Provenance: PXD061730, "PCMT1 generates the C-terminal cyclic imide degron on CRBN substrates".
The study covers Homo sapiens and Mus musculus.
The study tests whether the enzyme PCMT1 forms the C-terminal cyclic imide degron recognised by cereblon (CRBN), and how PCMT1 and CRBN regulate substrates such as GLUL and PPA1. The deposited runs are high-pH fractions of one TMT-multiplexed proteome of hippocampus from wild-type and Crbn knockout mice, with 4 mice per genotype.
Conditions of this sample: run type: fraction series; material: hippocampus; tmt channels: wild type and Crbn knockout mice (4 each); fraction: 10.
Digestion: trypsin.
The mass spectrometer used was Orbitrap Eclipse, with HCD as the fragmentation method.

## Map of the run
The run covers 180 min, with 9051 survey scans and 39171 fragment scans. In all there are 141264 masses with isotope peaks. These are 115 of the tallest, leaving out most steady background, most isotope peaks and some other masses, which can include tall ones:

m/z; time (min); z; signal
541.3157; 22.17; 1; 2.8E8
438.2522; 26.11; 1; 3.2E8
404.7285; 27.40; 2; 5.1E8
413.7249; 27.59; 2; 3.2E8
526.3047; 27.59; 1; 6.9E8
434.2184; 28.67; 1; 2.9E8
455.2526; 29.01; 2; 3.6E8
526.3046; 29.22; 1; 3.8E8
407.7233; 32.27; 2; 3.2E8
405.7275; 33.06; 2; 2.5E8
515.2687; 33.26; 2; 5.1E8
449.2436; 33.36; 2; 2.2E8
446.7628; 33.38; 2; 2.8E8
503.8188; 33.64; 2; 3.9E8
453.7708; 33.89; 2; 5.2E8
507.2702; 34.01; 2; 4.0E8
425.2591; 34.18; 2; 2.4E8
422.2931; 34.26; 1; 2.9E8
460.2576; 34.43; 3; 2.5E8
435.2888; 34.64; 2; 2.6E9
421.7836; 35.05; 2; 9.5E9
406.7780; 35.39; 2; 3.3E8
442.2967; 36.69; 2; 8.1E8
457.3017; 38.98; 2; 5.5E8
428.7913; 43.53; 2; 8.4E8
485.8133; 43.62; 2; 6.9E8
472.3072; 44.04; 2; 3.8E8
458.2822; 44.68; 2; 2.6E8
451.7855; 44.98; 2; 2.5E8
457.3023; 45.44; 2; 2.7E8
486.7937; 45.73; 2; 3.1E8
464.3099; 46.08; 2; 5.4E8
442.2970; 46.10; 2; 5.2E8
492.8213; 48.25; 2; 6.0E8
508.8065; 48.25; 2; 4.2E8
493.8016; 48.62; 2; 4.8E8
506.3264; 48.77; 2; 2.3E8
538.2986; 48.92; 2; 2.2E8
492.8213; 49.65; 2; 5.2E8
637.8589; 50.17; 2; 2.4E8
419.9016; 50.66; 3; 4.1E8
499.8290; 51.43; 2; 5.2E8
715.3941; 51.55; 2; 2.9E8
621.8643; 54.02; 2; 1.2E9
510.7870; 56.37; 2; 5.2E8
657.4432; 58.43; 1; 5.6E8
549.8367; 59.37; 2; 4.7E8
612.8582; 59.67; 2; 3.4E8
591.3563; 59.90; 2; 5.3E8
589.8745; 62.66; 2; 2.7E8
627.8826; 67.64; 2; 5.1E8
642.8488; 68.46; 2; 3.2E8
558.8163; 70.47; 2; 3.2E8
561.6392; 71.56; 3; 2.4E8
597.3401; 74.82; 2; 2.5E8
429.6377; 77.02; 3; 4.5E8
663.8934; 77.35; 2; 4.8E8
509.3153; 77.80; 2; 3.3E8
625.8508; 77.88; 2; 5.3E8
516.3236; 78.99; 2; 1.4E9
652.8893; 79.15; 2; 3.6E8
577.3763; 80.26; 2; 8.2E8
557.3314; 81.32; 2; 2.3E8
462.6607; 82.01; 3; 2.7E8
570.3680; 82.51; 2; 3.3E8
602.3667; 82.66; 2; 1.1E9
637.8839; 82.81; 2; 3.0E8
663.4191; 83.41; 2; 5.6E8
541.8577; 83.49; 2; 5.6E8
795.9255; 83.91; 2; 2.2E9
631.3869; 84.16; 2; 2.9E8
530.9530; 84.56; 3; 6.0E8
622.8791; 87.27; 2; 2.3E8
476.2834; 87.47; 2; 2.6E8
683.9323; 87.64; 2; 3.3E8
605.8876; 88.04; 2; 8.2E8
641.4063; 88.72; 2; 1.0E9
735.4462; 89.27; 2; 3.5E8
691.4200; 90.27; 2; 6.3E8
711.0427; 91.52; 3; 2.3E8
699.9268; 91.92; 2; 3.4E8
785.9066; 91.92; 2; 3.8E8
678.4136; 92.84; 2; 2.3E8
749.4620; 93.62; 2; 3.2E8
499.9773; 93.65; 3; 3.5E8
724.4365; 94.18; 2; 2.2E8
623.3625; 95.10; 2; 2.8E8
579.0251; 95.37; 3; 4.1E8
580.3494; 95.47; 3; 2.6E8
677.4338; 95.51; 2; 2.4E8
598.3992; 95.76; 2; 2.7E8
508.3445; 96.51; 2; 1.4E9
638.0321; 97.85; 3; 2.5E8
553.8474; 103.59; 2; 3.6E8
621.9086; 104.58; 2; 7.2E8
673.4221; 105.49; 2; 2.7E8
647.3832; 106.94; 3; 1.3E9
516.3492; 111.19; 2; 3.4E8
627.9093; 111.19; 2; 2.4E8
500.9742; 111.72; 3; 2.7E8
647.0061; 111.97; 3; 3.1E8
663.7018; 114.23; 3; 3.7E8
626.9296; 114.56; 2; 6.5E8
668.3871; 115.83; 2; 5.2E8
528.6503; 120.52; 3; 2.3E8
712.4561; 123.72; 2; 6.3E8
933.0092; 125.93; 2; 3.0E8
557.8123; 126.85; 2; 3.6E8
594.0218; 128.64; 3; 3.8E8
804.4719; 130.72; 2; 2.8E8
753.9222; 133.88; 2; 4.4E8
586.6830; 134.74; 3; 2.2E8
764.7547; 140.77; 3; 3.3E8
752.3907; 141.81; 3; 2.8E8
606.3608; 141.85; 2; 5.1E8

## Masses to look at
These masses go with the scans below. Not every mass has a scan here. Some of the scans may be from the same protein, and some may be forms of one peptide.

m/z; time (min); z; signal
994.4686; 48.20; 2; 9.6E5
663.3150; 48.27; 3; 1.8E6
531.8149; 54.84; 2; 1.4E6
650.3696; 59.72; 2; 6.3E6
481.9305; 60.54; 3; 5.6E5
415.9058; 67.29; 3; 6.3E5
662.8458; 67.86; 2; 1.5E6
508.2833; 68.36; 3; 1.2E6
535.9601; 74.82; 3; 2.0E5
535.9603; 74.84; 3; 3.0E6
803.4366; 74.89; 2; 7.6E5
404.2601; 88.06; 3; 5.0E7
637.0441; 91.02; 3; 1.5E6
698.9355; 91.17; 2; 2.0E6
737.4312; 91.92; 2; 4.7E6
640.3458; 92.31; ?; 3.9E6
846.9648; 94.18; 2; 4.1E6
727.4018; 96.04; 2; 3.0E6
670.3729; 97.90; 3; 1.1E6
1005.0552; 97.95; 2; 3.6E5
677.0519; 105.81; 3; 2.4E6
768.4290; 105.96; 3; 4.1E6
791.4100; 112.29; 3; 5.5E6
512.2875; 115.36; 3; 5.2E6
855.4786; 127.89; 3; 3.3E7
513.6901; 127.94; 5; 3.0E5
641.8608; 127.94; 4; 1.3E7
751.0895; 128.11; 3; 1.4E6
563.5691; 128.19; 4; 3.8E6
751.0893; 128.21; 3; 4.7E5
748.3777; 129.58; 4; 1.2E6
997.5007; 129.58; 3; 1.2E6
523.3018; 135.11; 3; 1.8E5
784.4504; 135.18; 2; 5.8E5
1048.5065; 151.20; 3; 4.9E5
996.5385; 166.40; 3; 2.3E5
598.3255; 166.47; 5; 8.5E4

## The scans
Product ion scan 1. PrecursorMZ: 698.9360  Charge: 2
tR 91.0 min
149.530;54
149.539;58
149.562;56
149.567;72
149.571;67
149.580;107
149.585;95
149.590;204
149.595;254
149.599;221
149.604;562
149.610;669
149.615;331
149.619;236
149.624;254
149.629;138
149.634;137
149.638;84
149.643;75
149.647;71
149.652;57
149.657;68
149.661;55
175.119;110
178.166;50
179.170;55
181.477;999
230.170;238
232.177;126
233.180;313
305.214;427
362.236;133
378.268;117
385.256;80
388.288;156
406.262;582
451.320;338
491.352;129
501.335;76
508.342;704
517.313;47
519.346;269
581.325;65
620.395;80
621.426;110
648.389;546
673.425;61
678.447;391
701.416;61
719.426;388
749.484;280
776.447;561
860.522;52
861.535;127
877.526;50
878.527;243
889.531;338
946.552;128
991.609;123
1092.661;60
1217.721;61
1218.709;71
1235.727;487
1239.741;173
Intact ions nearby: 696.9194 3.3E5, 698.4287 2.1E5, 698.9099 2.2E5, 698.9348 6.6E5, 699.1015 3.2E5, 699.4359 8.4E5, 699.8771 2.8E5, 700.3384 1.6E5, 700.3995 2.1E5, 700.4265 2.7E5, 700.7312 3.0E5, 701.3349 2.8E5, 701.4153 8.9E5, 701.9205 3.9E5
Candidate sequences: {"[TMTpro]-TIEAGIGK[TMTpro]": "high"}
Peaks accounted for: 305.21 is whole tag; 378.27 is a1; 406.26 is b1; 451.32 is y1; 491.35 is a2; 501.34 is b2-H2O; 508.34 is y2; 519.35 is b2; 620.40 is a3; 621.43 is y3; 648.39 is b3; 678.45 is y4; 701.42 is b4-H2O; 719.43 is b4; 749.48 is y5; 776.45 is b5; 860.52 is y6-H2O; 861.54 is a6; 878.53 is y6; 889.53 is b6; 946.55 is b7; 991.61 is y7

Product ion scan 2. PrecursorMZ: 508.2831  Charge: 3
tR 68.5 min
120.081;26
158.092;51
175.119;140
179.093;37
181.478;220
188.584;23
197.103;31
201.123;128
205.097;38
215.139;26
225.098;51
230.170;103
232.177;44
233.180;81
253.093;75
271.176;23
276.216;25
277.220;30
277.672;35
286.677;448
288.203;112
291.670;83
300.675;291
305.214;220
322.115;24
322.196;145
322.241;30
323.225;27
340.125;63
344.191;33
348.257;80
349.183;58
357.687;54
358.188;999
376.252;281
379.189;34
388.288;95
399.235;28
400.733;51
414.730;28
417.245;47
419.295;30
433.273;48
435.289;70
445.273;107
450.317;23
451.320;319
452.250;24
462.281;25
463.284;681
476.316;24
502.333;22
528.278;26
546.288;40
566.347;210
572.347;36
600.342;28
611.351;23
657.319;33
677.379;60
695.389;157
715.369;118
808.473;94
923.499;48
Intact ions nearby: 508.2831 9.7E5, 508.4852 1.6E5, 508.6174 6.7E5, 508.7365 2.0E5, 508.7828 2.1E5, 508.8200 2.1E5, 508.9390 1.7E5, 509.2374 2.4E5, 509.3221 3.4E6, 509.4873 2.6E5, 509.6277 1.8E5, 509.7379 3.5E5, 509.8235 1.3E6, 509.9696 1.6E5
Candidate sequences: {"[TMTpro]-ASHDLEDK[TMTpro]": "high"}
Peaks accounted for: 197.10 is int(SH-CO); 225.10 is int(SH); 253.09 is int(HD); 291.67 is b3-H2O++; 300.68 is b3++; 305.21 is whole tag; 322.12 is int(SHD-H2O); 340.13 is int(SHD); 348.26 is a1; 349.18 is b4-H2O++; 358.19 is b4++; 376.25 is b1; 414.73 is b5++; 435.29 is a2; 445.27 is b2-H2O; 451.32 is y1; 463.28 is b2; 566.35 is y2; 572.35 is a3; 600.34 is b3; 677.38 is y3-H2O; 695.39 is y3; 715.37 is b4; 808.47 is y4; 923.50 is y5

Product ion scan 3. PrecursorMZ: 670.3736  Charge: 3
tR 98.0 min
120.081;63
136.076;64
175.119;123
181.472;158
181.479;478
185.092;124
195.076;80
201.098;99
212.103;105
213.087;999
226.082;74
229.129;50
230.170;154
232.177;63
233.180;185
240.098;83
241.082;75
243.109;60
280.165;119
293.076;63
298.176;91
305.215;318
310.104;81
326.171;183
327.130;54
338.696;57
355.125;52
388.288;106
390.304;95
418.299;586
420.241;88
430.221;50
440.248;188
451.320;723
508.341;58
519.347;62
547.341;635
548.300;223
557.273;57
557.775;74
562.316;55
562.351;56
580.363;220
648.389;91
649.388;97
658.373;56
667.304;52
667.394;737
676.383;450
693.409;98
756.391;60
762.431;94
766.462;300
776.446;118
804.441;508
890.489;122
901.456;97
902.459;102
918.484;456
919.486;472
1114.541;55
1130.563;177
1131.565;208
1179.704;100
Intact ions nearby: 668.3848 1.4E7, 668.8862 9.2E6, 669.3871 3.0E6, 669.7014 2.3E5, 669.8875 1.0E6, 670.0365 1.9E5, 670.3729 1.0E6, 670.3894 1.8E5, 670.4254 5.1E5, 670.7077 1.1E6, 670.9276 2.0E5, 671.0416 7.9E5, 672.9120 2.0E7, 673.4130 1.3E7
Candidate sequences: {"[TMTpro]-LEEQNPDIVSEK[TMTpro]": "high"}
Peaks accounted for: 185.09 is int(PD-CO); 212.10 is int(NP); 213.09 is int(PD); 243.11 is int(QN); 305.22 is whole tag; 326.17 is int(PDI); 327.13 is int(NPD); 390.30 is a1; 418.30 is b1; 451.32 is y1; 519.35 is a2; 547.34 is b2; 562.35 is y2-H2O; 580.36 is y2; 648.39 is a3; 649.39 is y3-H2O; 658.37 is b3-H2O; 667.39 is y3; 676.38 is b3; 766.46 is y4; 776.45 is a4; 804.44 is b4; 890.49 is a5; 901.46 is b5-NH3; 902.46 is b5-NH3 isotope; 918.48 is b5; 919.49 is b5 isotope; 1130.56 is b7; 1131.57 is b7 isotope

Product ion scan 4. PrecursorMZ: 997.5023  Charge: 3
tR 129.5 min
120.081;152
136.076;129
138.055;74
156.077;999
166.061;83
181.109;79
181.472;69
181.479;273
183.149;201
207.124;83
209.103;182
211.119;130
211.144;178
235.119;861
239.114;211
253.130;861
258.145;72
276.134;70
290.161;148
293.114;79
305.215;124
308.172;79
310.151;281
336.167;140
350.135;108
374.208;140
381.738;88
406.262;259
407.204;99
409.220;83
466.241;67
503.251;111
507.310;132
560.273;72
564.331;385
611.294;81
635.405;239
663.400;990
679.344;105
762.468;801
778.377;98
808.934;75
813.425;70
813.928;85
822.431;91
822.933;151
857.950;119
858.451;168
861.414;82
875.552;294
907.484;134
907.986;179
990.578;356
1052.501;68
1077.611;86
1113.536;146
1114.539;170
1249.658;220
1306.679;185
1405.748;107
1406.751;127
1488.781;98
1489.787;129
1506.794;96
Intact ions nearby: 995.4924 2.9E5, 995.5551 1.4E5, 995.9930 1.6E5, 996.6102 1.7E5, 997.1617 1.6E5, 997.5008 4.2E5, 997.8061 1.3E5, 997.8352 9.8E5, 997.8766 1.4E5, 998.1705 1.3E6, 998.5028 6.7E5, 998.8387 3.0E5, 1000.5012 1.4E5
Candidate sequences: {"[TMTpro]-TTGVVLDSGDGVTHAVPIYEGFAM[Oxidation]PH": "fairly high", "[TMTpro]-TTGVVLDSGDGVTHAVP[Oxidation]IYEGFAMPH": "very low"}
The fragments leave the site open.
Peaks accounted for under the best match: 120.08 is imm F; 136.08 is imm Y; 156.08 is y1; 181.11 is int(HA-CO); 183.15 is int(PI-CO); 209.10 is int(HA); 211.12 is int(TH-CO); 211.14 is int(PI); 235.12 is y2-H2O; 239.11 is int(TH); 253.13 is y2; 258.15 is int(TGV); 276.13 is int(GFA); 293.11 is int(YE); 305.22 is whole tag; 308.17 is int(HAV); 310.15 is int(THA); 336.17 is y3-CH4SO; 350.14 is int(YEG); 374.21 is int(PIY); 406.26 is b1; 407.20 is y4-CH4SO; 409.22 is int(VTHA); 503.25 is int(PIYE); 507.31 is b2; 560.27 is int(PIYEG); 564.33 is b3; 611.29 is y6-CH4SO; 635.41 is a4; 663.40 is b4; 762.47 is b5; 813.43 is b14-H2O++; 813.93 is b14-H2O++ isotope; 822.43 is b14++; 822.93 is b14++ isotope; 857.95 is b15++; 858.45 is b15++ isotope; 875.55 is b6; 907.48 is b16++; 907.99 is b16++ isotope; 990.58 is b7; 1077.61 is b8; 1113.54 is y10-CH4SO; 1114.54 is y10-CH4SO isotope; 1249.66 is b10; 1306.68 is b11; 1405.75 is b12; 1406.75 is b12 isotope; 1488.78 is b13-H2O; 1489.79 is b13-H2O isotope; 1506.79 is b13

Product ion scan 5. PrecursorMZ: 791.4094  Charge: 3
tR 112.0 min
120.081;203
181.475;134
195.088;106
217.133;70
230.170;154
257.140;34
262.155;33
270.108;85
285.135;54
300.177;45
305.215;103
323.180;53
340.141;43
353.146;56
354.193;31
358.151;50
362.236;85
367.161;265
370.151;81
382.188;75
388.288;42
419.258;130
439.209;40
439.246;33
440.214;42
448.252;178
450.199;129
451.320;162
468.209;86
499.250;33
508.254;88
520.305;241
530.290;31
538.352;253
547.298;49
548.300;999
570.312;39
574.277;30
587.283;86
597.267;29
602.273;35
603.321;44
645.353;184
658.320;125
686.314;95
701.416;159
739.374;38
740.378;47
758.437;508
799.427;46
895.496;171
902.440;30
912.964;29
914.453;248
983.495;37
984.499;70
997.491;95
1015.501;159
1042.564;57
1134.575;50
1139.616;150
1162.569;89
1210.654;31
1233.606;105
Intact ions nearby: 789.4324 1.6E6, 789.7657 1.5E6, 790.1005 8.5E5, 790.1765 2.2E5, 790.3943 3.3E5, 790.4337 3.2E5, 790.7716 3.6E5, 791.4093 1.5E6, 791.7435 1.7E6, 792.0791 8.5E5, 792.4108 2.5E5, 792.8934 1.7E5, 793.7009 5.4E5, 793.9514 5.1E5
Candidate sequences: {"[TMTpro]-GGEPPGDTFAPFHGYSK[TMTpro]": "high"}
Peaks accounted for: 120.08 is imm F; 195.09 is int(HG); 257.14 is int(FH-CO); 270.11 is int(PGD); 285.14 is int(FH); 305.22 is whole tag; 358.15 is int(HGY); 362.24 is b1; 367.16 is int(PPGD); 382.19 is int(PFH); 419.26 is b2; 439.21 is int(PFHG); 439.25 is y5-H2O++; 448.25 is y5++; 451.32 is y1; 468.21 is int(PPGDT); 520.31 is a3; 530.29 is b3-H2O; 538.35 is y2; 548.30 is b3; 570.31 is y7++; 602.27 is int(PFHGY); 645.35 is b4; 701.42 is y3; 758.44 is y4; 799.43 is b6; 895.50 is y5; 912.96 is y14++; 914.45 is b7; 997.49 is b8-H2O; 1015.50 is b8; 1042.56 is y6; 1134.58 is a9; 1139.62 is y7; 1162.57 is b9; 1210.65 is y8; 1233.61 is b10

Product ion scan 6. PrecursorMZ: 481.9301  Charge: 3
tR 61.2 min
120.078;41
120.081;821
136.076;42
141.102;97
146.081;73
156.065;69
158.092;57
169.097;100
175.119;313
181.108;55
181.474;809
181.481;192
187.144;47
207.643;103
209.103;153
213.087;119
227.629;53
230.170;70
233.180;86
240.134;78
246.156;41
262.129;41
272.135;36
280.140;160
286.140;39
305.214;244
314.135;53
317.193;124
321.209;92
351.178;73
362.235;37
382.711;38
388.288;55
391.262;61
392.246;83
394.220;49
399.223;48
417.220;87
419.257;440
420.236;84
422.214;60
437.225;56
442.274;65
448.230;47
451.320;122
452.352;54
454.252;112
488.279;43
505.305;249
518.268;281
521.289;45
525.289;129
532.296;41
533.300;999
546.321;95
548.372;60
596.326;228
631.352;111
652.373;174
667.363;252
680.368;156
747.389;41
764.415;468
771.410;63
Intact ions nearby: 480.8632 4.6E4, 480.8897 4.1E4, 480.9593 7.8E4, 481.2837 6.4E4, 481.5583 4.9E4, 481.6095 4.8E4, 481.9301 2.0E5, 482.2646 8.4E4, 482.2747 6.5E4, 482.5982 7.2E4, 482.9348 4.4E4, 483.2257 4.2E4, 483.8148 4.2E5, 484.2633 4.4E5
Candidate sequences: {"[TMTpro]-NNFPAAAHAAR": "high"}
Peaks accounted for: 120.08 is imm F; 141.10 is int(PA-CO); 158.09 is y1-NH3; 169.10 is int(PA); 175.12 is y1; 181.11 is int(AH-CO); 209.10 is int(AH); 227.63 is y4++; 240.13 is int(PAA); 246.16 is y2; 280.14 is int(AAH); 305.21 is whole tag; 317.19 is y3; 351.18 is int(AAAH); 382.71 is y8++; 391.26 is a1; 419.26 is b1; 437.23 is y4-NH3; 448.23 is int(PAAAH); 454.25 is y4; 505.31 is a2; 525.29 is y5; 533.30 is b2; 596.33 is y6; 652.37 is a3; 667.36 is y7; 680.37 is b3; 747.39 is y8-NH3; 764.42 is y8

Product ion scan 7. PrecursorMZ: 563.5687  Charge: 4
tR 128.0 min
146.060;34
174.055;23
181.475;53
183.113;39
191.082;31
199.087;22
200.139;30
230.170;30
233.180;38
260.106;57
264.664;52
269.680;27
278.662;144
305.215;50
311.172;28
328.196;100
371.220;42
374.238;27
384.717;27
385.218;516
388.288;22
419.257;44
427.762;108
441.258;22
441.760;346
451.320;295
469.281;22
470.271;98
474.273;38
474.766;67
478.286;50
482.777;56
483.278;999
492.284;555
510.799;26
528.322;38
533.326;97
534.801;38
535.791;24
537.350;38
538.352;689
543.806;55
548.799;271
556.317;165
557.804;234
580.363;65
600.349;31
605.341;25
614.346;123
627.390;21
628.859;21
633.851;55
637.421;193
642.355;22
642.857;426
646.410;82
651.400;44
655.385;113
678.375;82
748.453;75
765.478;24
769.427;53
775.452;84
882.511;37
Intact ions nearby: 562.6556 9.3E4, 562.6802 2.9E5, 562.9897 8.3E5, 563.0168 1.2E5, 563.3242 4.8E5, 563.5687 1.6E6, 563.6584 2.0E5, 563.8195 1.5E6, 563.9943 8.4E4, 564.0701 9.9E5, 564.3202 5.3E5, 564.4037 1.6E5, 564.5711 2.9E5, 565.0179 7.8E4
Candidate sequences: {"[TMTpro]-GGHVNLTMLGAMQVSK[TMTpro]": "high"}
Peaks accounted for: 260.11 is int(MQ); 269.68 is y2++; 278.66 is b3++; 305.22 is whole tag; 328.20 is b4++; 374.24 is y4-H2O++; 385.22 is b5++; 419.26 is b2; 441.76 is b6++; 451.32 is y1; 483.28 is b7-H2O++; 492.28 is b7++; 528.32 is a3; 538.35 is y2; 548.80 is b8-H2O++; 556.32 is b3; 557.80 is b8++; 605.34 is b9-H2O++; 614.35 is b9++; 627.39 is a4; 633.85 is b10-H2O++; 637.42 is y3; 642.86 is b10++; 655.39 is b4; 678.38 is b11++; 748.45 is y4-NH3; 765.48 is y4; 769.43 is b5; 882.51 is b6

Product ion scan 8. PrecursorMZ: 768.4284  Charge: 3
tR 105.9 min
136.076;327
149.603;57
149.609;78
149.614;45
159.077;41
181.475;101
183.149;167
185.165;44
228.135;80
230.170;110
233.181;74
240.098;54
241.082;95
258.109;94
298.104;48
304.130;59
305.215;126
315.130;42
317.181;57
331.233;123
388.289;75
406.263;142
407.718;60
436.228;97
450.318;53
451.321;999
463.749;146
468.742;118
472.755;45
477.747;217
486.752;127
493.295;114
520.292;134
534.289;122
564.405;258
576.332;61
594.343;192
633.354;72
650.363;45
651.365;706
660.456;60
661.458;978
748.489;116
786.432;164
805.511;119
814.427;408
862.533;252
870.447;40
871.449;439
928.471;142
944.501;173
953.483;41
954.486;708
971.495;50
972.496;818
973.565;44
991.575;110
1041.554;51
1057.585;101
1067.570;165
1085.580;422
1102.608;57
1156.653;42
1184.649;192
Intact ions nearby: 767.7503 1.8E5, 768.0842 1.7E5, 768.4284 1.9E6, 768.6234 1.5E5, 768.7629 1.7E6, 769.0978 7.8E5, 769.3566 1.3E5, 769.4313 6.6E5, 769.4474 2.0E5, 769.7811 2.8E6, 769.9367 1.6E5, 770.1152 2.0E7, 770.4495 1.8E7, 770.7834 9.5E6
Candidate sequences: {"[TMTpro]-TSTGYGTLVQEGGSPIK[TMTpro]": "high"}
Peaks accounted for: 136.08 is imm Y; 159.08 is int(TG); 228.14 is int(VQ); 240.10 is int(QE-H2O); 258.11 is int(QE); 305.22 is whole tag; 315.13 is int(QEG); 331.23 is y3++; 406.26 is b1; 451.32 is y1; 493.30 is b2; 564.41 is y2; 576.33 is b3-H2O; 594.34 is b3; 633.35 is b4-H2O; 651.37 is b4; 661.46 is y3; 748.49 is y4; 786.43 is a5; 805.51 is y5; 814.43 is b5; 862.53 is y6; 871.45 is b6; 944.50 is a7; 954.49 is b7-H2O; 972.50 is b7; 973.57 is y7-H2O; 991.58 is y7; 1057.59 is a8; 1067.57 is b8-H2O; 1085.58 is b8; 1102.61 is y8-NH3; 1156.65 is a9; 1184.65 is b9

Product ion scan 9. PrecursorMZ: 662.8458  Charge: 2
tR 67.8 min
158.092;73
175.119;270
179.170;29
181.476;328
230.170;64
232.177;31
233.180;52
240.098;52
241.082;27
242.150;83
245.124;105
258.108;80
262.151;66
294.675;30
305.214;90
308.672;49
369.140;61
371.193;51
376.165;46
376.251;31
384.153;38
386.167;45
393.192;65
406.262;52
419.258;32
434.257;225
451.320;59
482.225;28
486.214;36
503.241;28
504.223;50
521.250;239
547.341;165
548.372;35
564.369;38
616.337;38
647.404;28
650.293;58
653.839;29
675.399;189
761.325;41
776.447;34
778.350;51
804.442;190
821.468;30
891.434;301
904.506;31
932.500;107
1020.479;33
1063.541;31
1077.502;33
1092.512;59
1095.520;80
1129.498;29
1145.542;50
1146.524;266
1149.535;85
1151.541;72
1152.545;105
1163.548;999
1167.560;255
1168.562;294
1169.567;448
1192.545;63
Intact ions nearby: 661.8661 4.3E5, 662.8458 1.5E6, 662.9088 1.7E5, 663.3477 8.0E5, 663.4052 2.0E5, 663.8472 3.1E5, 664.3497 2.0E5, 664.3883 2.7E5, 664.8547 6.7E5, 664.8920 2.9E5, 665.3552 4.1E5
Candidate sequences: {"[TMTpro]-ELQEQMSR": "high"}
Peaks accounted for: 158.09 is y1-NH3; 175.12 is y1; 245.12 is y2-NH3; 262.15 is y2; 305.21 is whole tag; 371.19 is int(LQE); 376.17 is y3-NH3; 386.17 is int(QEQ); 393.19 is y3; 406.26 is a1; 434.26 is b1; 503.24 is y4-H2O; 504.22 is y4-NH3; 521.25 is y4; 547.34 is b2; 647.40 is a3; 650.29 is y5; 653.84 is parent-H2O++; 675.40 is b3; 761.33 is y6-NH3; 776.45 is a4; 778.35 is y6; 804.44 is b4; 891.43 is y7; 904.51 is a5; 932.50 is b5; 1063.54 is b6

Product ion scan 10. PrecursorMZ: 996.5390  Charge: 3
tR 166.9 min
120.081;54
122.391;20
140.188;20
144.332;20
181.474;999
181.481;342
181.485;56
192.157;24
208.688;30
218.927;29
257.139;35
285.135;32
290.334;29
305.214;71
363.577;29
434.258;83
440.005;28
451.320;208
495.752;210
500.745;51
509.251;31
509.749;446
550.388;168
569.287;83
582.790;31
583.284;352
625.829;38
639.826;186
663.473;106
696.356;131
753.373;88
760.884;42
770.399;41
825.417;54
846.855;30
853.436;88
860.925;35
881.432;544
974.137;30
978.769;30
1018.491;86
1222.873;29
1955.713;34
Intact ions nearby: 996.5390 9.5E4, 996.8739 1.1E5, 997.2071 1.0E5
Candidate sequences: {"[TMTpro]-EFN[Deamidated]GQHFILEEAITGDFALVK[TMTpro]": "high"}
Peaks accounted for: 120.08 is imm F; 257.14 is int(HF-CO); 285.14 is int(HF); 305.21 is whole tag; 434.26 is b1; 451.32 is y1; 500.75 is b6-H2O++; 509.75 is b6++; 550.39 is y2; 583.28 is b7++; 639.83 is b8++; 663.47 is y3; 696.36 is b3; 753.37 is b4; 760.88 is b10++; 825.42 is b11++; 853.44 is a5; 860.93 is b12++; 881.43 is b5; 1018.49 is b6

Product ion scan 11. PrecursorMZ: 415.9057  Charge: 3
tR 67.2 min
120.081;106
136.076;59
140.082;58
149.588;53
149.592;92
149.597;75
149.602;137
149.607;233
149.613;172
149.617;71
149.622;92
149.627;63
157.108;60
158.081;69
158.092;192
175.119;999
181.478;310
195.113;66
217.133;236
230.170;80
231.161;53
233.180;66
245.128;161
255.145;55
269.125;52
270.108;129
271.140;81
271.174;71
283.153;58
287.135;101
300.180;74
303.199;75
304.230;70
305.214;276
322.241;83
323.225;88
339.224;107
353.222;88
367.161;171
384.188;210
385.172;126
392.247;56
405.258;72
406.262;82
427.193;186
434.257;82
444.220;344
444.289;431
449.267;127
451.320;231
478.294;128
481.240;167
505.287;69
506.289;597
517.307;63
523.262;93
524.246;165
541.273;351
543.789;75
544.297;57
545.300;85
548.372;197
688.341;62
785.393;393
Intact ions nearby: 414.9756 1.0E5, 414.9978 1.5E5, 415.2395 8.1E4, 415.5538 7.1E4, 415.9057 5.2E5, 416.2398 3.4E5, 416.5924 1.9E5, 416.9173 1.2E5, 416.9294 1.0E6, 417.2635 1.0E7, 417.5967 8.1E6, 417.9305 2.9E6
Candidate sequences: {"[TMTpro]-RPFPPGDR": "high"}
Peaks accounted for: 120.08 is imm F; 157.11 is y1-H2O; 158.09 is y1-NH3; 175.12 is y1; 231.16 is b1++; 270.11 is int(PGD); 271.14 is y5++; 271.17 is b2-NH3++; 305.21 is whole tag; 353.22 is b3++; 367.16 is int(PPGD); 427.19 is y4-NH3; 444.22 is y4; 523.26 is y5-H2O; 524.25 is y5-NH3; 541.27 is y5; 688.34 is y6; 785.39 is y7

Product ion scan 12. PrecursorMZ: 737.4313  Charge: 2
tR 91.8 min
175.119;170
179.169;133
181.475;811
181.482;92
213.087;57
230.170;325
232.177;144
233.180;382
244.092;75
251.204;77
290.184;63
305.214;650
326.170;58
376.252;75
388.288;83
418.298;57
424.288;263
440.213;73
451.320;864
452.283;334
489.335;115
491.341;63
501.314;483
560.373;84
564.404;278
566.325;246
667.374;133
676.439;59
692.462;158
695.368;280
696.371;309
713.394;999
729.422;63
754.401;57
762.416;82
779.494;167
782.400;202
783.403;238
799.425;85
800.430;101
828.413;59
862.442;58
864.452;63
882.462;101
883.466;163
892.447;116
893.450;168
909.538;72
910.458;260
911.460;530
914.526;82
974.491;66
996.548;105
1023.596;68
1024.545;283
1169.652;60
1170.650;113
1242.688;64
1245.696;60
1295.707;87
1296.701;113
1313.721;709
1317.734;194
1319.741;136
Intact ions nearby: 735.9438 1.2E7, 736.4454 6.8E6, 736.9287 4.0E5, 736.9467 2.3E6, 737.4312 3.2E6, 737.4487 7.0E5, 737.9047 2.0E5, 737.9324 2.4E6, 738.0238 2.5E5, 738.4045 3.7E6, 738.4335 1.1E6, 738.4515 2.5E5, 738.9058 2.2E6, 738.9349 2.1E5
Candidate sequences: {"[TMTpro]-FNESQIK[TMTpro]": "high"}
Peaks accounted for: 305.21 is whole tag; 424.29 is a1; 451.32 is y1; 452.28 is b1; 564.40 is y2; 566.33 is b2; 667.37 is a3; 692.46 is y3; 695.37 is b3; 754.40 is a4; 779.49 is y4; 782.40 is b4; 882.46 is a5; 892.45 is b5-H2O; 910.46 is b5

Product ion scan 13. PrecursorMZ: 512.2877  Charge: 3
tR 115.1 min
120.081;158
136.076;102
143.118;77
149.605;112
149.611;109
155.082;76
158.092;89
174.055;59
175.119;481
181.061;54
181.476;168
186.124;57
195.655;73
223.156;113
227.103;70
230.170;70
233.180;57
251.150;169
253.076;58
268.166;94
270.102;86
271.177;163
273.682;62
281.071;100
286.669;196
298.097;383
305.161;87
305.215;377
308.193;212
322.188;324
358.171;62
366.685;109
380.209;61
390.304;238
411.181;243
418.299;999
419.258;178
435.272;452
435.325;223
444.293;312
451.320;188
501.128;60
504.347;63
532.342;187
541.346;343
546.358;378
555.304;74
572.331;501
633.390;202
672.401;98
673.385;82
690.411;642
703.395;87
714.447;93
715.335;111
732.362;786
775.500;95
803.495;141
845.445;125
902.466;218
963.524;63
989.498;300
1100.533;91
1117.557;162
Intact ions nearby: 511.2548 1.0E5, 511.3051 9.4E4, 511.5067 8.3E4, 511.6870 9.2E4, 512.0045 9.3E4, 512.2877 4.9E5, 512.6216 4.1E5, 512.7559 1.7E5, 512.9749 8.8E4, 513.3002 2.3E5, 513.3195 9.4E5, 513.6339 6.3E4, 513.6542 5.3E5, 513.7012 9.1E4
Candidate sequences: {"[TMTpro]-LQSGIC[Carbamidomethyl]HLFR": "high"}
Peaks accounted for: 120.08 is imm F; 158.09 is y1-NH3; 175.12 is y1; 223.16 is int(HL-CO); 251.15 is int(HL); 270.10 is int(C[Carbamidomethyl]H-CO); 286.67 is y4++; 298.10 is int(C[Carbamidomethyl]H); 305.16 is y2-NH3; 305.22 is whole tag; 322.19 is y2; 358.17 is y5-NH3++; 366.69 is y5++; 390.30 is a1; 411.18 is int(IC[Carbamidomethyl]H); 418.30 is b1; 435.27 is y3; 546.36 is b2; 555.30 is y4-NH3; 572.33 is y4; 633.39 is b3; 672.40 is b4-H2O; 673.39 is b4-NH3; 690.41 is b4; 715.34 is y5-NH3; 732.36 is y5; 775.50 is a5; 803.50 is b5; 845.45 is y6; 902.47 is y7; 963.52 is b6; 989.50 is y8; 1100.53 is y9-NH3; 1117.56 is y9

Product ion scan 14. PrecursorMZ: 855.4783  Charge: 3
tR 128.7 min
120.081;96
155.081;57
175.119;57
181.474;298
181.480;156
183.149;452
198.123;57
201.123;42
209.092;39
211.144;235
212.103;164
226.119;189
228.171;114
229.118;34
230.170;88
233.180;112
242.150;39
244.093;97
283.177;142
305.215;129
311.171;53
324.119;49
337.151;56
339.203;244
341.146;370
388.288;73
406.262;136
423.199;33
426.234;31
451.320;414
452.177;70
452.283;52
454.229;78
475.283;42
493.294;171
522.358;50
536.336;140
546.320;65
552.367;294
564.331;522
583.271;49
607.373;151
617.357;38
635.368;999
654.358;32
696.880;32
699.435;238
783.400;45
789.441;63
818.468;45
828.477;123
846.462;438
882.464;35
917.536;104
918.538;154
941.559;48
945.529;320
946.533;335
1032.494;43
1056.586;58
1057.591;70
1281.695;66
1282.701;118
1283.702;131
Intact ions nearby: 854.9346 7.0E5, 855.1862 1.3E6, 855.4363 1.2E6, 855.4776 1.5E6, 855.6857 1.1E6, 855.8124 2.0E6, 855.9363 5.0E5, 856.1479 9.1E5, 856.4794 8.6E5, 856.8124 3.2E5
Candidate sequences: {"[TMTpro]-TSAAPGGVPLQPQDLEFTK[TMTpro]": "high"}
Peaks accounted for: 120.08 is imm F; 155.08 is int(PG); 183.15 is int(PL-CO); 198.12 is int(QP-CO); 201.12 is int(DL-CO); 211.14 is int(PL); 212.10 is int(PGG); 226.12 is int(QP); 229.12 is int(DL); 242.15 is int(LQ); 244.09 is int(QD); 305.22 is whole tag; 311.17 is int(PGGV); 339.20 is int(PLQ); 341.15 is int(PQD); 406.26 is b1; 451.32 is y1; 454.23 is int(PQDL); 475.28 is b2-H2O; 493.29 is b2; 536.34 is a3; 546.32 is b3-H2O; 552.37 is y2; 564.33 is b3; 583.27 is int(PQDLE); 607.37 is a4; 617.36 is b4-H2O; 635.37 is b4; 699.44 is y3; 789.44 is b6; 818.47 is a7; 828.48 is y4; 846.46 is b7; 917.54 is a8; 941.56 is y5; 945.53 is b8; 946.53 is b8 isotope; 1056.59 is y6; 1057.59 is y6 isotope; 1281.70 is y8

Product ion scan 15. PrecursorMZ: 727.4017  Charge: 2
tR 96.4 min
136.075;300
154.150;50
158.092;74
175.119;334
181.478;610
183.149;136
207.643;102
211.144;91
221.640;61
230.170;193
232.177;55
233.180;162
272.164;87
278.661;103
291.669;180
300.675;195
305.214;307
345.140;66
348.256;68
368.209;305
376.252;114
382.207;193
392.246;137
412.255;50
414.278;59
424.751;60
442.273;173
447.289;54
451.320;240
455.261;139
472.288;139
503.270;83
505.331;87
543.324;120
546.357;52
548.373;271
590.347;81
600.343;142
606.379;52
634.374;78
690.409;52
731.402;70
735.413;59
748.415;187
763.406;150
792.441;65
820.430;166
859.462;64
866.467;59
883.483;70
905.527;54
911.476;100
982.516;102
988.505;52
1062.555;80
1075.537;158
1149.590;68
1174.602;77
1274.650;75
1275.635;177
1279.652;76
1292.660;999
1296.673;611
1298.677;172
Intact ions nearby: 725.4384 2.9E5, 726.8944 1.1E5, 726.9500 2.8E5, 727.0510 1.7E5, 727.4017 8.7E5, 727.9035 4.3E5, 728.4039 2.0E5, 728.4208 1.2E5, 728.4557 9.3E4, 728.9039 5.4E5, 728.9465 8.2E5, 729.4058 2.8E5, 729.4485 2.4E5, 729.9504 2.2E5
Candidate sequences: {"[TMTpro]-SLENYAPLSR": "high"}
Peaks accounted for: 136.08 is imm Y; 158.09 is y1-NH3; 175.12 is y1; 272.16 is y5++; 305.21 is whole tag; 392.25 is b1; 455.26 is y4-NH3; 472.29 is y4; 505.33 is b2; 543.32 is y5; 606.38 is a3; 634.37 is b3; 748.42 is b4; 820.43 is y7; 883.48 is a5; 911.48 is b5; 982.52 is b6; 1062.56 is y9

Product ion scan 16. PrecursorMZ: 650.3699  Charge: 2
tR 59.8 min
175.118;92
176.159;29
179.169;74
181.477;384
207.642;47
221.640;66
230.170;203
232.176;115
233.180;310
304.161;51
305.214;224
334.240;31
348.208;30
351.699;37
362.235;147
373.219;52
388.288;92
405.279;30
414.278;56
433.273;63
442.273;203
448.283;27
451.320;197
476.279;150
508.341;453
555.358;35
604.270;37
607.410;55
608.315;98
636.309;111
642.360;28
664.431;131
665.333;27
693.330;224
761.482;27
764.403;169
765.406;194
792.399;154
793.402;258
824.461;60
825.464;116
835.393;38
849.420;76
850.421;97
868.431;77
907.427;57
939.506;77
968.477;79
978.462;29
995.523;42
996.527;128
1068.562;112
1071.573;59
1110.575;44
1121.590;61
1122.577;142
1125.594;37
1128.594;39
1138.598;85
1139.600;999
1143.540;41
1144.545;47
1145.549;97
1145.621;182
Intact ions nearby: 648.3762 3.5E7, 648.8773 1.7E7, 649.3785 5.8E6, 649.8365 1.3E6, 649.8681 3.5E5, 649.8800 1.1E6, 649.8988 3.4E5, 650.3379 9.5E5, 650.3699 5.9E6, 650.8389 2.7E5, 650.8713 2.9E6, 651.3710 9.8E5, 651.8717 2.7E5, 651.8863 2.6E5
Candidate sequences: {"[TMTpro]-GNC[Carbamidomethyl]GVGK[TMTpro]": "high"}
Peaks accounted for: 305.21 is whole tag; 334.24 is a1; 362.24 is b1; 448.28 is a2; 451.32 is y1; 476.28 is b2; 508.34 is y2; 607.41 is y3; 608.32 is a3; 636.31 is b3; 664.43 is y4; 665.33 is a4; 693.33 is b4; 764.40 is a5; 792.40 is b5; 824.46 is y5; 849.42 is b6

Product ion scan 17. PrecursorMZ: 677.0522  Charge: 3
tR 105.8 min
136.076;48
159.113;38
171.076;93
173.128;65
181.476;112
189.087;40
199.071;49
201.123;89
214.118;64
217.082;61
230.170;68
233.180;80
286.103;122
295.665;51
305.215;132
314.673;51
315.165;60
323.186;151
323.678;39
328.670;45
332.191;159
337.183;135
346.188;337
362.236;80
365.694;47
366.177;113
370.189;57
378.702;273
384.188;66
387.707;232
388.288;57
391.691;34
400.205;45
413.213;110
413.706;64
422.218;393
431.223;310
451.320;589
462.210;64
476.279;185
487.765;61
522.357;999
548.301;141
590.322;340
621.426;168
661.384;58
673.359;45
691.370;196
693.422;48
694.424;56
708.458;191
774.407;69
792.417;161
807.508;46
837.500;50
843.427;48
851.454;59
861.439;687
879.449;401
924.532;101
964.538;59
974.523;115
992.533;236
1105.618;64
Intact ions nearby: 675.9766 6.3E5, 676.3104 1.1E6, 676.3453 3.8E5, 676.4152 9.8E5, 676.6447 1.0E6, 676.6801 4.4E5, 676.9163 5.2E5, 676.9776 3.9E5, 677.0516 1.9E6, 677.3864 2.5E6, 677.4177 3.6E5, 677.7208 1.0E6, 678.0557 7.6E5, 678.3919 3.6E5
Candidate sequences: {"[TMTpro]-GNNTTSLLSQ[Deamidated]SVAK[TMTpro]": "high"}
Peaks accounted for: 171.08 is int(TS-H2O); 173.13 is int(SL-CO); 189.09 is int(TS); 199.07 is int(SQ[Deamidated]-H2O); 201.12 is int(SL); 217.08 is int(SQ[Deamidated]); 305.22 is whole tag; 362.24 is b1; 451.32 is y1; 476.28 is b2; 522.36 is y2; 590.32 is b3; 621.43 is y3; 661.38 is y10-NH3++; 673.36 is b4-H2O; 691.37 is b4; 708.46 is y4; 774.41 is b5-H2O; 792.42 is b5; 837.50 is y5; 851.45 is a6; 861.44 is b6-H2O; 879.45 is b6; 924.53 is y6; 964.54 is a7; 974.52 is b7-H2O; 992.53 is b7; 1105.62 is b8

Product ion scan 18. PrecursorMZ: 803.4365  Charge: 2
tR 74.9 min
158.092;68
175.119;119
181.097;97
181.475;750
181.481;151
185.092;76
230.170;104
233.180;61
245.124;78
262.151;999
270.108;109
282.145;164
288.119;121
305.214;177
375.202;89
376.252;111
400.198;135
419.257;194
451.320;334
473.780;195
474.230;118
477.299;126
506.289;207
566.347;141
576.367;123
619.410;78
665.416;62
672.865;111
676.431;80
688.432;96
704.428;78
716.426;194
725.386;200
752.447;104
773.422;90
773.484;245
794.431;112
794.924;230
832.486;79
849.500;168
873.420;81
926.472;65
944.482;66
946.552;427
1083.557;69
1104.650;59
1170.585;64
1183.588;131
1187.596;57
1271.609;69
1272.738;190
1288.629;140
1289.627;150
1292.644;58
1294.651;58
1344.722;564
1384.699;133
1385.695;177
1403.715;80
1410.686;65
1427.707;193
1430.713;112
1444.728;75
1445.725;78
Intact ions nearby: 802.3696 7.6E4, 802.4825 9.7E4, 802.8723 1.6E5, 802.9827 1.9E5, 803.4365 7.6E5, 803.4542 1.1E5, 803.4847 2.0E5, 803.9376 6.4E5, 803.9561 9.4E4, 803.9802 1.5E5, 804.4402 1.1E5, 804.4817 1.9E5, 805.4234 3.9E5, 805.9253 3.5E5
Candidate sequences: {"[TMTpro]-NSPLPYRPDSR": "high"}
Peaks accounted for: 158.09 is y1-NH3; 175.12 is y1; 245.12 is y2-NH3; 262.15 is y2; 305.21 is whole tag; 419.26 is b1; 474.23 is y4; 506.29 is b2; 672.87 is b9++; 688.43 is a4; 716.43 is b4; 794.43 is parent-H2O++; 794.92 is parent-NH3++; 873.42 is y7-NH3; 1083.56 is y9-NH3; 1170.59 is y10-NH3; 1344.72 is b9

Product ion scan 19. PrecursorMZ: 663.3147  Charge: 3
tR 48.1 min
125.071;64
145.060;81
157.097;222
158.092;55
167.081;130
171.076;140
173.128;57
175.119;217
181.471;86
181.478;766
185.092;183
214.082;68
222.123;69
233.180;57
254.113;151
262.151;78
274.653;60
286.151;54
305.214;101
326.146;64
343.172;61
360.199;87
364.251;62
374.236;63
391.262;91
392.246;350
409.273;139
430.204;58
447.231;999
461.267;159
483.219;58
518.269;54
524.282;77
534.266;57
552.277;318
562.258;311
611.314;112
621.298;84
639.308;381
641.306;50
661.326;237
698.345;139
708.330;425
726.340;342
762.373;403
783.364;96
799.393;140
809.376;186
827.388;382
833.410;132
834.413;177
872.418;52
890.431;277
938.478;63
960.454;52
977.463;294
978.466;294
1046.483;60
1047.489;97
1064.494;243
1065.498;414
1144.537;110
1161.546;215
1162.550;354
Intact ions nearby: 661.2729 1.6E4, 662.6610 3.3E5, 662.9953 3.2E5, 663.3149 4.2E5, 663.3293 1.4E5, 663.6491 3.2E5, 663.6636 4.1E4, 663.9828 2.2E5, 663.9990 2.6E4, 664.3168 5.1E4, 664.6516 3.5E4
Candidate sequences: {"[TMTpro]-SC[Carbamidomethyl]SSTPSSGATVDSGQR": "high"}
Peaks accounted for: 145.06 is int(SG); 157.10 is int(PS-CO); 158.09 is y1-NH3; 167.08 is int(PS-H2O); 175.12 is y1; 185.09 is int(PS); 286.15 is y2-NH3; 305.21 is whole tag; 343.17 is y3-NH3; 360.20 is y3; 364.25 is a1; 392.25 is b1; 430.20 is y4-NH3; 447.23 is y4; 524.28 is a2; 534.27 is b2-H2O; 552.28 is b2; 562.26 is y5; 611.31 is a3; 621.30 is b3-H2O; 639.31 is b3; 661.33 is y6; 698.35 is a4; 708.33 is b4-H2O; 726.34 is b4; 762.37 is y7; 799.39 is a5; 809.38 is b5-H2O; 827.39 is b5; 833.41 is y8; 872.42 is y9-H2O; 890.43 is y9; 977.46 is y10; 978.47 is y10 isotope; 1046.48 is y11-H2O; 1064.49 is y11; 1161.55 is y12

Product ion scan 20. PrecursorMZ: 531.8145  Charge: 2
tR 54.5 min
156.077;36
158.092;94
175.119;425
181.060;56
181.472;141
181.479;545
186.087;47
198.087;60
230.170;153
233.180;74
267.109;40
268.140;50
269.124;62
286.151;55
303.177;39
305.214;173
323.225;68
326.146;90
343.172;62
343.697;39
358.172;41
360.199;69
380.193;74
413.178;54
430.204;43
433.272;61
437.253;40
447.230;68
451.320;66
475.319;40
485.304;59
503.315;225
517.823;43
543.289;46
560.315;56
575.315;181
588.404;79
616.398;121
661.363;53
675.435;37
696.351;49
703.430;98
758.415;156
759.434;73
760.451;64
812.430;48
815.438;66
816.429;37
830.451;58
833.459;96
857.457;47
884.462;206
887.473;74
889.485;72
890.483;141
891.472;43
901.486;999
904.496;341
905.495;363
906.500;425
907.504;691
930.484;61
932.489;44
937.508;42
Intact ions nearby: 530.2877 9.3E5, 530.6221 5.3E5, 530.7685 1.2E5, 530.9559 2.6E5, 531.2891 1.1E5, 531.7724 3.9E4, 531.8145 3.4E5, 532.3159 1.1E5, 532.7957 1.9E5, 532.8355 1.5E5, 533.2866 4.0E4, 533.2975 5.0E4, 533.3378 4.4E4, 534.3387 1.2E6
Candidate sequences: {"[TMTpro]-PTLSGQR": "high"}
Peaks accounted for: 158.09 is y1-NH3; 175.12 is y1; 286.15 is y2-NH3; 303.18 is y2; 305.21 is whole tag; 343.17 is y3-NH3; 360.20 is y3; 430.20 is y4-NH3; 447.23 is y4; 475.32 is a2; 485.30 is b2-H2O; 503.32 is b2; 543.29 is y5-NH3; 560.32 is y5; 588.40 is a3; 616.40 is b3; 661.36 is y6; 675.44 is a4; 703.43 is b4; 760.45 is b5

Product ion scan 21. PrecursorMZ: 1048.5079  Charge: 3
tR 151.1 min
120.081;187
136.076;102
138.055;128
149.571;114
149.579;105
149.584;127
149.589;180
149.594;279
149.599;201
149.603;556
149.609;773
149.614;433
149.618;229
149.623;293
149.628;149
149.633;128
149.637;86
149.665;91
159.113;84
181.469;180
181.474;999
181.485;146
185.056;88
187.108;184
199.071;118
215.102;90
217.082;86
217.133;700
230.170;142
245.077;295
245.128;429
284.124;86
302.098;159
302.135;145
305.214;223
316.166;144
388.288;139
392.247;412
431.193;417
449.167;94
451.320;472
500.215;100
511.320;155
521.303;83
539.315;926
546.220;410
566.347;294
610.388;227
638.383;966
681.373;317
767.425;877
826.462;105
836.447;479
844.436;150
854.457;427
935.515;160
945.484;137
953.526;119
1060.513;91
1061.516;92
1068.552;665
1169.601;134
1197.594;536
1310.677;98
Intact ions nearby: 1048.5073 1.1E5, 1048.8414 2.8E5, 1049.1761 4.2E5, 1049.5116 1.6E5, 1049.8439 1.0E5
Candidate sequences: {"[TMTpro]-SFVESVDEIPFADDVEDTYDDK[TMTpro]": "high"}
Peaks accounted for: 120.08 is imm F; 136.08 is imm Y; 159.11 is int(SV-CO); 187.11 is int(SV); 199.07 is int(ES-H2O); 215.10 is int(VD); 217.08 is int(ES); 217.13 is int(PF-CO); 245.08 is int(DE); 245.13 is int(PF); 284.12 is int(SVD-H2O); 302.10 is int(ADD); 302.14 is int(SVD); 305.21 is whole tag; 316.17 is int(PFA); 392.25 is b1; 431.19 is int(PFAD); 449.17 is int(FADD); 451.32 is y1; 511.32 is a2; 521.30 is b2-H2O; 539.32 is b2; 546.22 is int(PFADD); 566.35 is y2; 610.39 is a3; 638.38 is b3; 681.37 is y3; 767.43 is b4; 826.46 is a5; 836.45 is b5-H2O; 844.44 is y4; 854.46 is b5; 935.52 is b6-H2O; 945.48 is y5; 953.53 is b6; 1060.51 is y6; 1061.52 is y6 isotope; 1068.55 is b7; 1169.60 is a8; 1197.59 is b8; 1310.68 is b9

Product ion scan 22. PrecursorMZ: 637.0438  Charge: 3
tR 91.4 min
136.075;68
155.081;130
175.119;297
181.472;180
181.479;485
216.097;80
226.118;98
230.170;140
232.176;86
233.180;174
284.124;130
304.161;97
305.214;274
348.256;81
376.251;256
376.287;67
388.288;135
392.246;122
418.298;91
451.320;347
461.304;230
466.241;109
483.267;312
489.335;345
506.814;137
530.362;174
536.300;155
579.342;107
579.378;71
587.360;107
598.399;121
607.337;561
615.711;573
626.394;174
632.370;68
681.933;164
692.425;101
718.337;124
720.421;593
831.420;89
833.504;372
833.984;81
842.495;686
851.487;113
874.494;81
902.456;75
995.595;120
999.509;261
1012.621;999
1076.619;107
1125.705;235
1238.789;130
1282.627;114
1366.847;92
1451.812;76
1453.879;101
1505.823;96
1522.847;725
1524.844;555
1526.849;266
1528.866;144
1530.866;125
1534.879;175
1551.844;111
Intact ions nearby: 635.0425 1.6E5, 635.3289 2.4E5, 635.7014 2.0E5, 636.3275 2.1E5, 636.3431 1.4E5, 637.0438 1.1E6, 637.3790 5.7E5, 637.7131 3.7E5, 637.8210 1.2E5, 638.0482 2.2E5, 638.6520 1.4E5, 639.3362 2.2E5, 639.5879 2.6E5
Candidate sequences: {"[TMTpro]-SSGALLPK[TMTpro]PQM[Oxidation]R": "high"}
Peaks accounted for: 175.12 is y1; 305.21 is whole tag; 392.25 is b1; 483.27 is y4-CH4SO; 536.30 is b3; 579.34 is a4; 607.34 is b4; 615.71 is parent-CH4SO+++; 681.93 is b8++; 692.43 is a5; 720.42 is b5; 833.50 is b6; 1012.62 is y6-CH4SO; 1076.62 is y6; 1125.71 is y7-CH4SO; 1238.79 is y8-CH4SO; 1366.85 is y10-CH4SO; 1453.88 is y11-CH4SO

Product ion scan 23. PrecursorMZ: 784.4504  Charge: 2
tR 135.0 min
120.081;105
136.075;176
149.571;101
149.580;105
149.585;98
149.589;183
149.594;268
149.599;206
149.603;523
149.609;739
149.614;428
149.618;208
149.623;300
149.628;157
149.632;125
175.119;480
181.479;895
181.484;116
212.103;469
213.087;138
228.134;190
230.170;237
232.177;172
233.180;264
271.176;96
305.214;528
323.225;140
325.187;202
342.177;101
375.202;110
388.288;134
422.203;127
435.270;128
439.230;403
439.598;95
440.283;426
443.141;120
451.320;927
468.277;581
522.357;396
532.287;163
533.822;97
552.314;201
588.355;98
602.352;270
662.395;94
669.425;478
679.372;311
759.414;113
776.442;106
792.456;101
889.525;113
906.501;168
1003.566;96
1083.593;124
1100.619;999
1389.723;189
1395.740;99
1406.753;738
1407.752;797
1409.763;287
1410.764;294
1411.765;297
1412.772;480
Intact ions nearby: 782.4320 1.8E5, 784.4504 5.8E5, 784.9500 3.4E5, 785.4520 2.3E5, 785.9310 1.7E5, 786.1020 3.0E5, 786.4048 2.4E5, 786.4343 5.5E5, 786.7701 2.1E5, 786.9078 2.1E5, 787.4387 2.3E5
Candidate sequences: {"[TMTpro]-YPNININFLR": "high"}
Peaks accounted for: 120.08 is imm F; 136.08 is imm Y; 175.12 is y1; 271.18 is y2-NH3; 305.21 is whole tag; 325.19 is int(PNI); 342.18 is int(NIN); 375.20 is int(INF); 435.27 is y3; 439.23 is int(PNIN); 440.28 is a1; 468.28 is b1; 532.29 is y4-NH3; 552.31 is int(PNINI); 662.40 is y5; 679.37 is b3; 759.41 is y6-NH3; 776.44 is y6; 792.46 is b4; 889.53 is y7; 906.50 is b5; 1003.57 is y8; 1083.59 is y9-NH3; 1100.62 is y9

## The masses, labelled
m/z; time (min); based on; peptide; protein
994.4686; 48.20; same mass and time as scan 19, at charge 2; [TMTpro]-SC[Carbamidomethyl]SSTPSSGATVDSGQR; Mical3
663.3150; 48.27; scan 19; [TMTpro]-SC[Carbamidomethyl]SSTPSSGATVDSGQR; Mical3
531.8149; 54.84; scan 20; [TMTpro]-PTLSGQR; Bzw1
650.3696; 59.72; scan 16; [TMTpro]-GNC[Carbamidomethyl]GVGK[TMTpro]; Arhgap5
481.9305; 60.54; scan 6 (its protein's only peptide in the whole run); [TMTpro]-NNFPAAAHAAR; Cep97 (rests on one peptide)
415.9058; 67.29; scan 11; [TMTpro]-RPFPPGDR; Ablim1
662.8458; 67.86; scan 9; [TMTpro]-ELQEQMSR; Bzw1
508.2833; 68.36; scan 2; [TMTpro]-ASHDLEDK[TMTpro]; Usp25
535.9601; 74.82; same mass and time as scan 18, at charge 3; [TMTpro]-NSPLPYRPDSR; Ablim1
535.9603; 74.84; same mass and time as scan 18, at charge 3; [TMTpro]-NSPLPYRPDSR; Ablim1
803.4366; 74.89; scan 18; [TMTpro]-NSPLPYRPDSR; Ablim1
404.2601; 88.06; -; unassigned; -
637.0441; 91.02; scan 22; [TMTpro]-SSGALLPK[TMTpro]PQM[Oxidation]R; Cox6c
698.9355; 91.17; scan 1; [TMTpro]-TIEAGIGK[TMTpro]; Arhgap5
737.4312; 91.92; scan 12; [TMTpro]-FNESQIK[TMTpro]; Arhgap5
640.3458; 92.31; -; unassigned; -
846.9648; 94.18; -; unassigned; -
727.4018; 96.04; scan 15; [TMTpro]-SLENYAPLSR; Uqcrc2
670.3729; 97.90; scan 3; [TMTpro]-LEEQNPDIVSEK[TMTpro]; Jak1
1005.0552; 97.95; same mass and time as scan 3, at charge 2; [TMTpro]-LEEQNPDIVSEK[TMTpro]; Jak1
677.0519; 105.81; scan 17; [TMTpro]-GNNTTSLLSQ[Deamidated]SVAK[TMTpro]; Uqcrc2
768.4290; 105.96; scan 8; [TMTpro]-TSTGYGTLVQEGGSPIK[TMTpro]; Oxct1
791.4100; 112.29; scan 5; [TMTpro]-GGEPPGDTFAPFHGYSK[TMTpro]; Syngap1
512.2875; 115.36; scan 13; [TMTpro]-LQSGIC[Carbamidomethyl]HLFR; Dars1
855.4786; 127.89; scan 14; [TMTpro]-TSAAPGGVPLQPQDLEFTK[TMTpro]; Uqcrc2
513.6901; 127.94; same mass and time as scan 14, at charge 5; [TMTpro]-TSAAPGGVPLQPQDLEFTK[TMTpro]; Uqcrc2
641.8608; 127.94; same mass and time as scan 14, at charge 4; [TMTpro]-TSAAPGGVPLQPQDLEFTK[TMTpro]; Uqcrc2
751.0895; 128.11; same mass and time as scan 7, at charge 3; [TMTpro]-GGHVNLTMLGAMQVSK[TMTpro]; Oxct1
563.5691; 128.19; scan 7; [TMTpro]-GGHVNLTMLGAMQVSK[TMTpro]; Oxct1
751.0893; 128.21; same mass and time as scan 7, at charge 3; [TMTpro]-GGHVNLTMLGAMQVSK[TMTpro]; Oxct1
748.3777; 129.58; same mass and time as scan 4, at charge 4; [TMTpro]-TTGVVLDSGDGVTHAVPIYEGFAM[Oxidation]PH (site uncertain); Actr1a (or a close relative)
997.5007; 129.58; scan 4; [TMTpro]-TTGVVLDSGDGVTHAVPIYEGFAM[Oxidation]PH (site uncertain); Actr1a (or a close relative)
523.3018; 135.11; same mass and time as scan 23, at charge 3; [TMTpro]-YPNININFLR; Mical3
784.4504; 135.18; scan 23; [TMTpro]-YPNININFLR; Mical3
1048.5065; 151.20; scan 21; [TMTpro]-SFVESVDEIPFADDVEDTYDDK[TMTpro]; Mical3
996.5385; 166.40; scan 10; [TMTpro]-EFN[Deamidated]GQHFILEEAITGDFALVK[TMTpro]; Oxct1
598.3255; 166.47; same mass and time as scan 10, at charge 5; [TMTpro]-EFN[Deamidated]GQHFILEEAITGDFALVK[TMTpro]; Oxct1

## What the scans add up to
- Scans 1, 12 and 16: 3 peptides of Rho GTPase-activating protein 5 (Arhgap5, P97393). These scans cover residues 28-34, 741-747 and 1061-1068 of its 1503 residues.
- Scans 7, 8 and 10: 3 peptides of Succinyl-CoA:3-ketoacid coenzyme A transferase 1, mitochondrial (Oxct1, Q9D0K2). These scans cover residues 157-173, 191-211 and 391-406 of its 520 residues.
- Scans 9 and 20: 2 peptides of eIF5-mimic protein 2 (Bzw1, Q9CQC6). These scans cover residues 9-15 and 260-267 of its 419 residues.
- Scans 11 and 18: 2 peptides of Actin-binding LIM protein 1 (Ablim1, Q8K4G5). These scans cover residues 189-196 and 573-583 of its 861 residues.
- Scans 14, 15 and 17: 3 peptides of Cytochrome b-c1 complex subunit 2, mitochondrial (Uqcrc2, Q9DB77). These scans cover residues 24-42, 51-60 and 302-315 of its 453 residues.
- Scans 19, 21 and 23: 3 peptides of [F-actin]-monooxygenase MICAL3 (Mical3, Q8CJ19). These scans cover residues 471-480, 1512-1533 and 1750-1766 of its 1993 residues.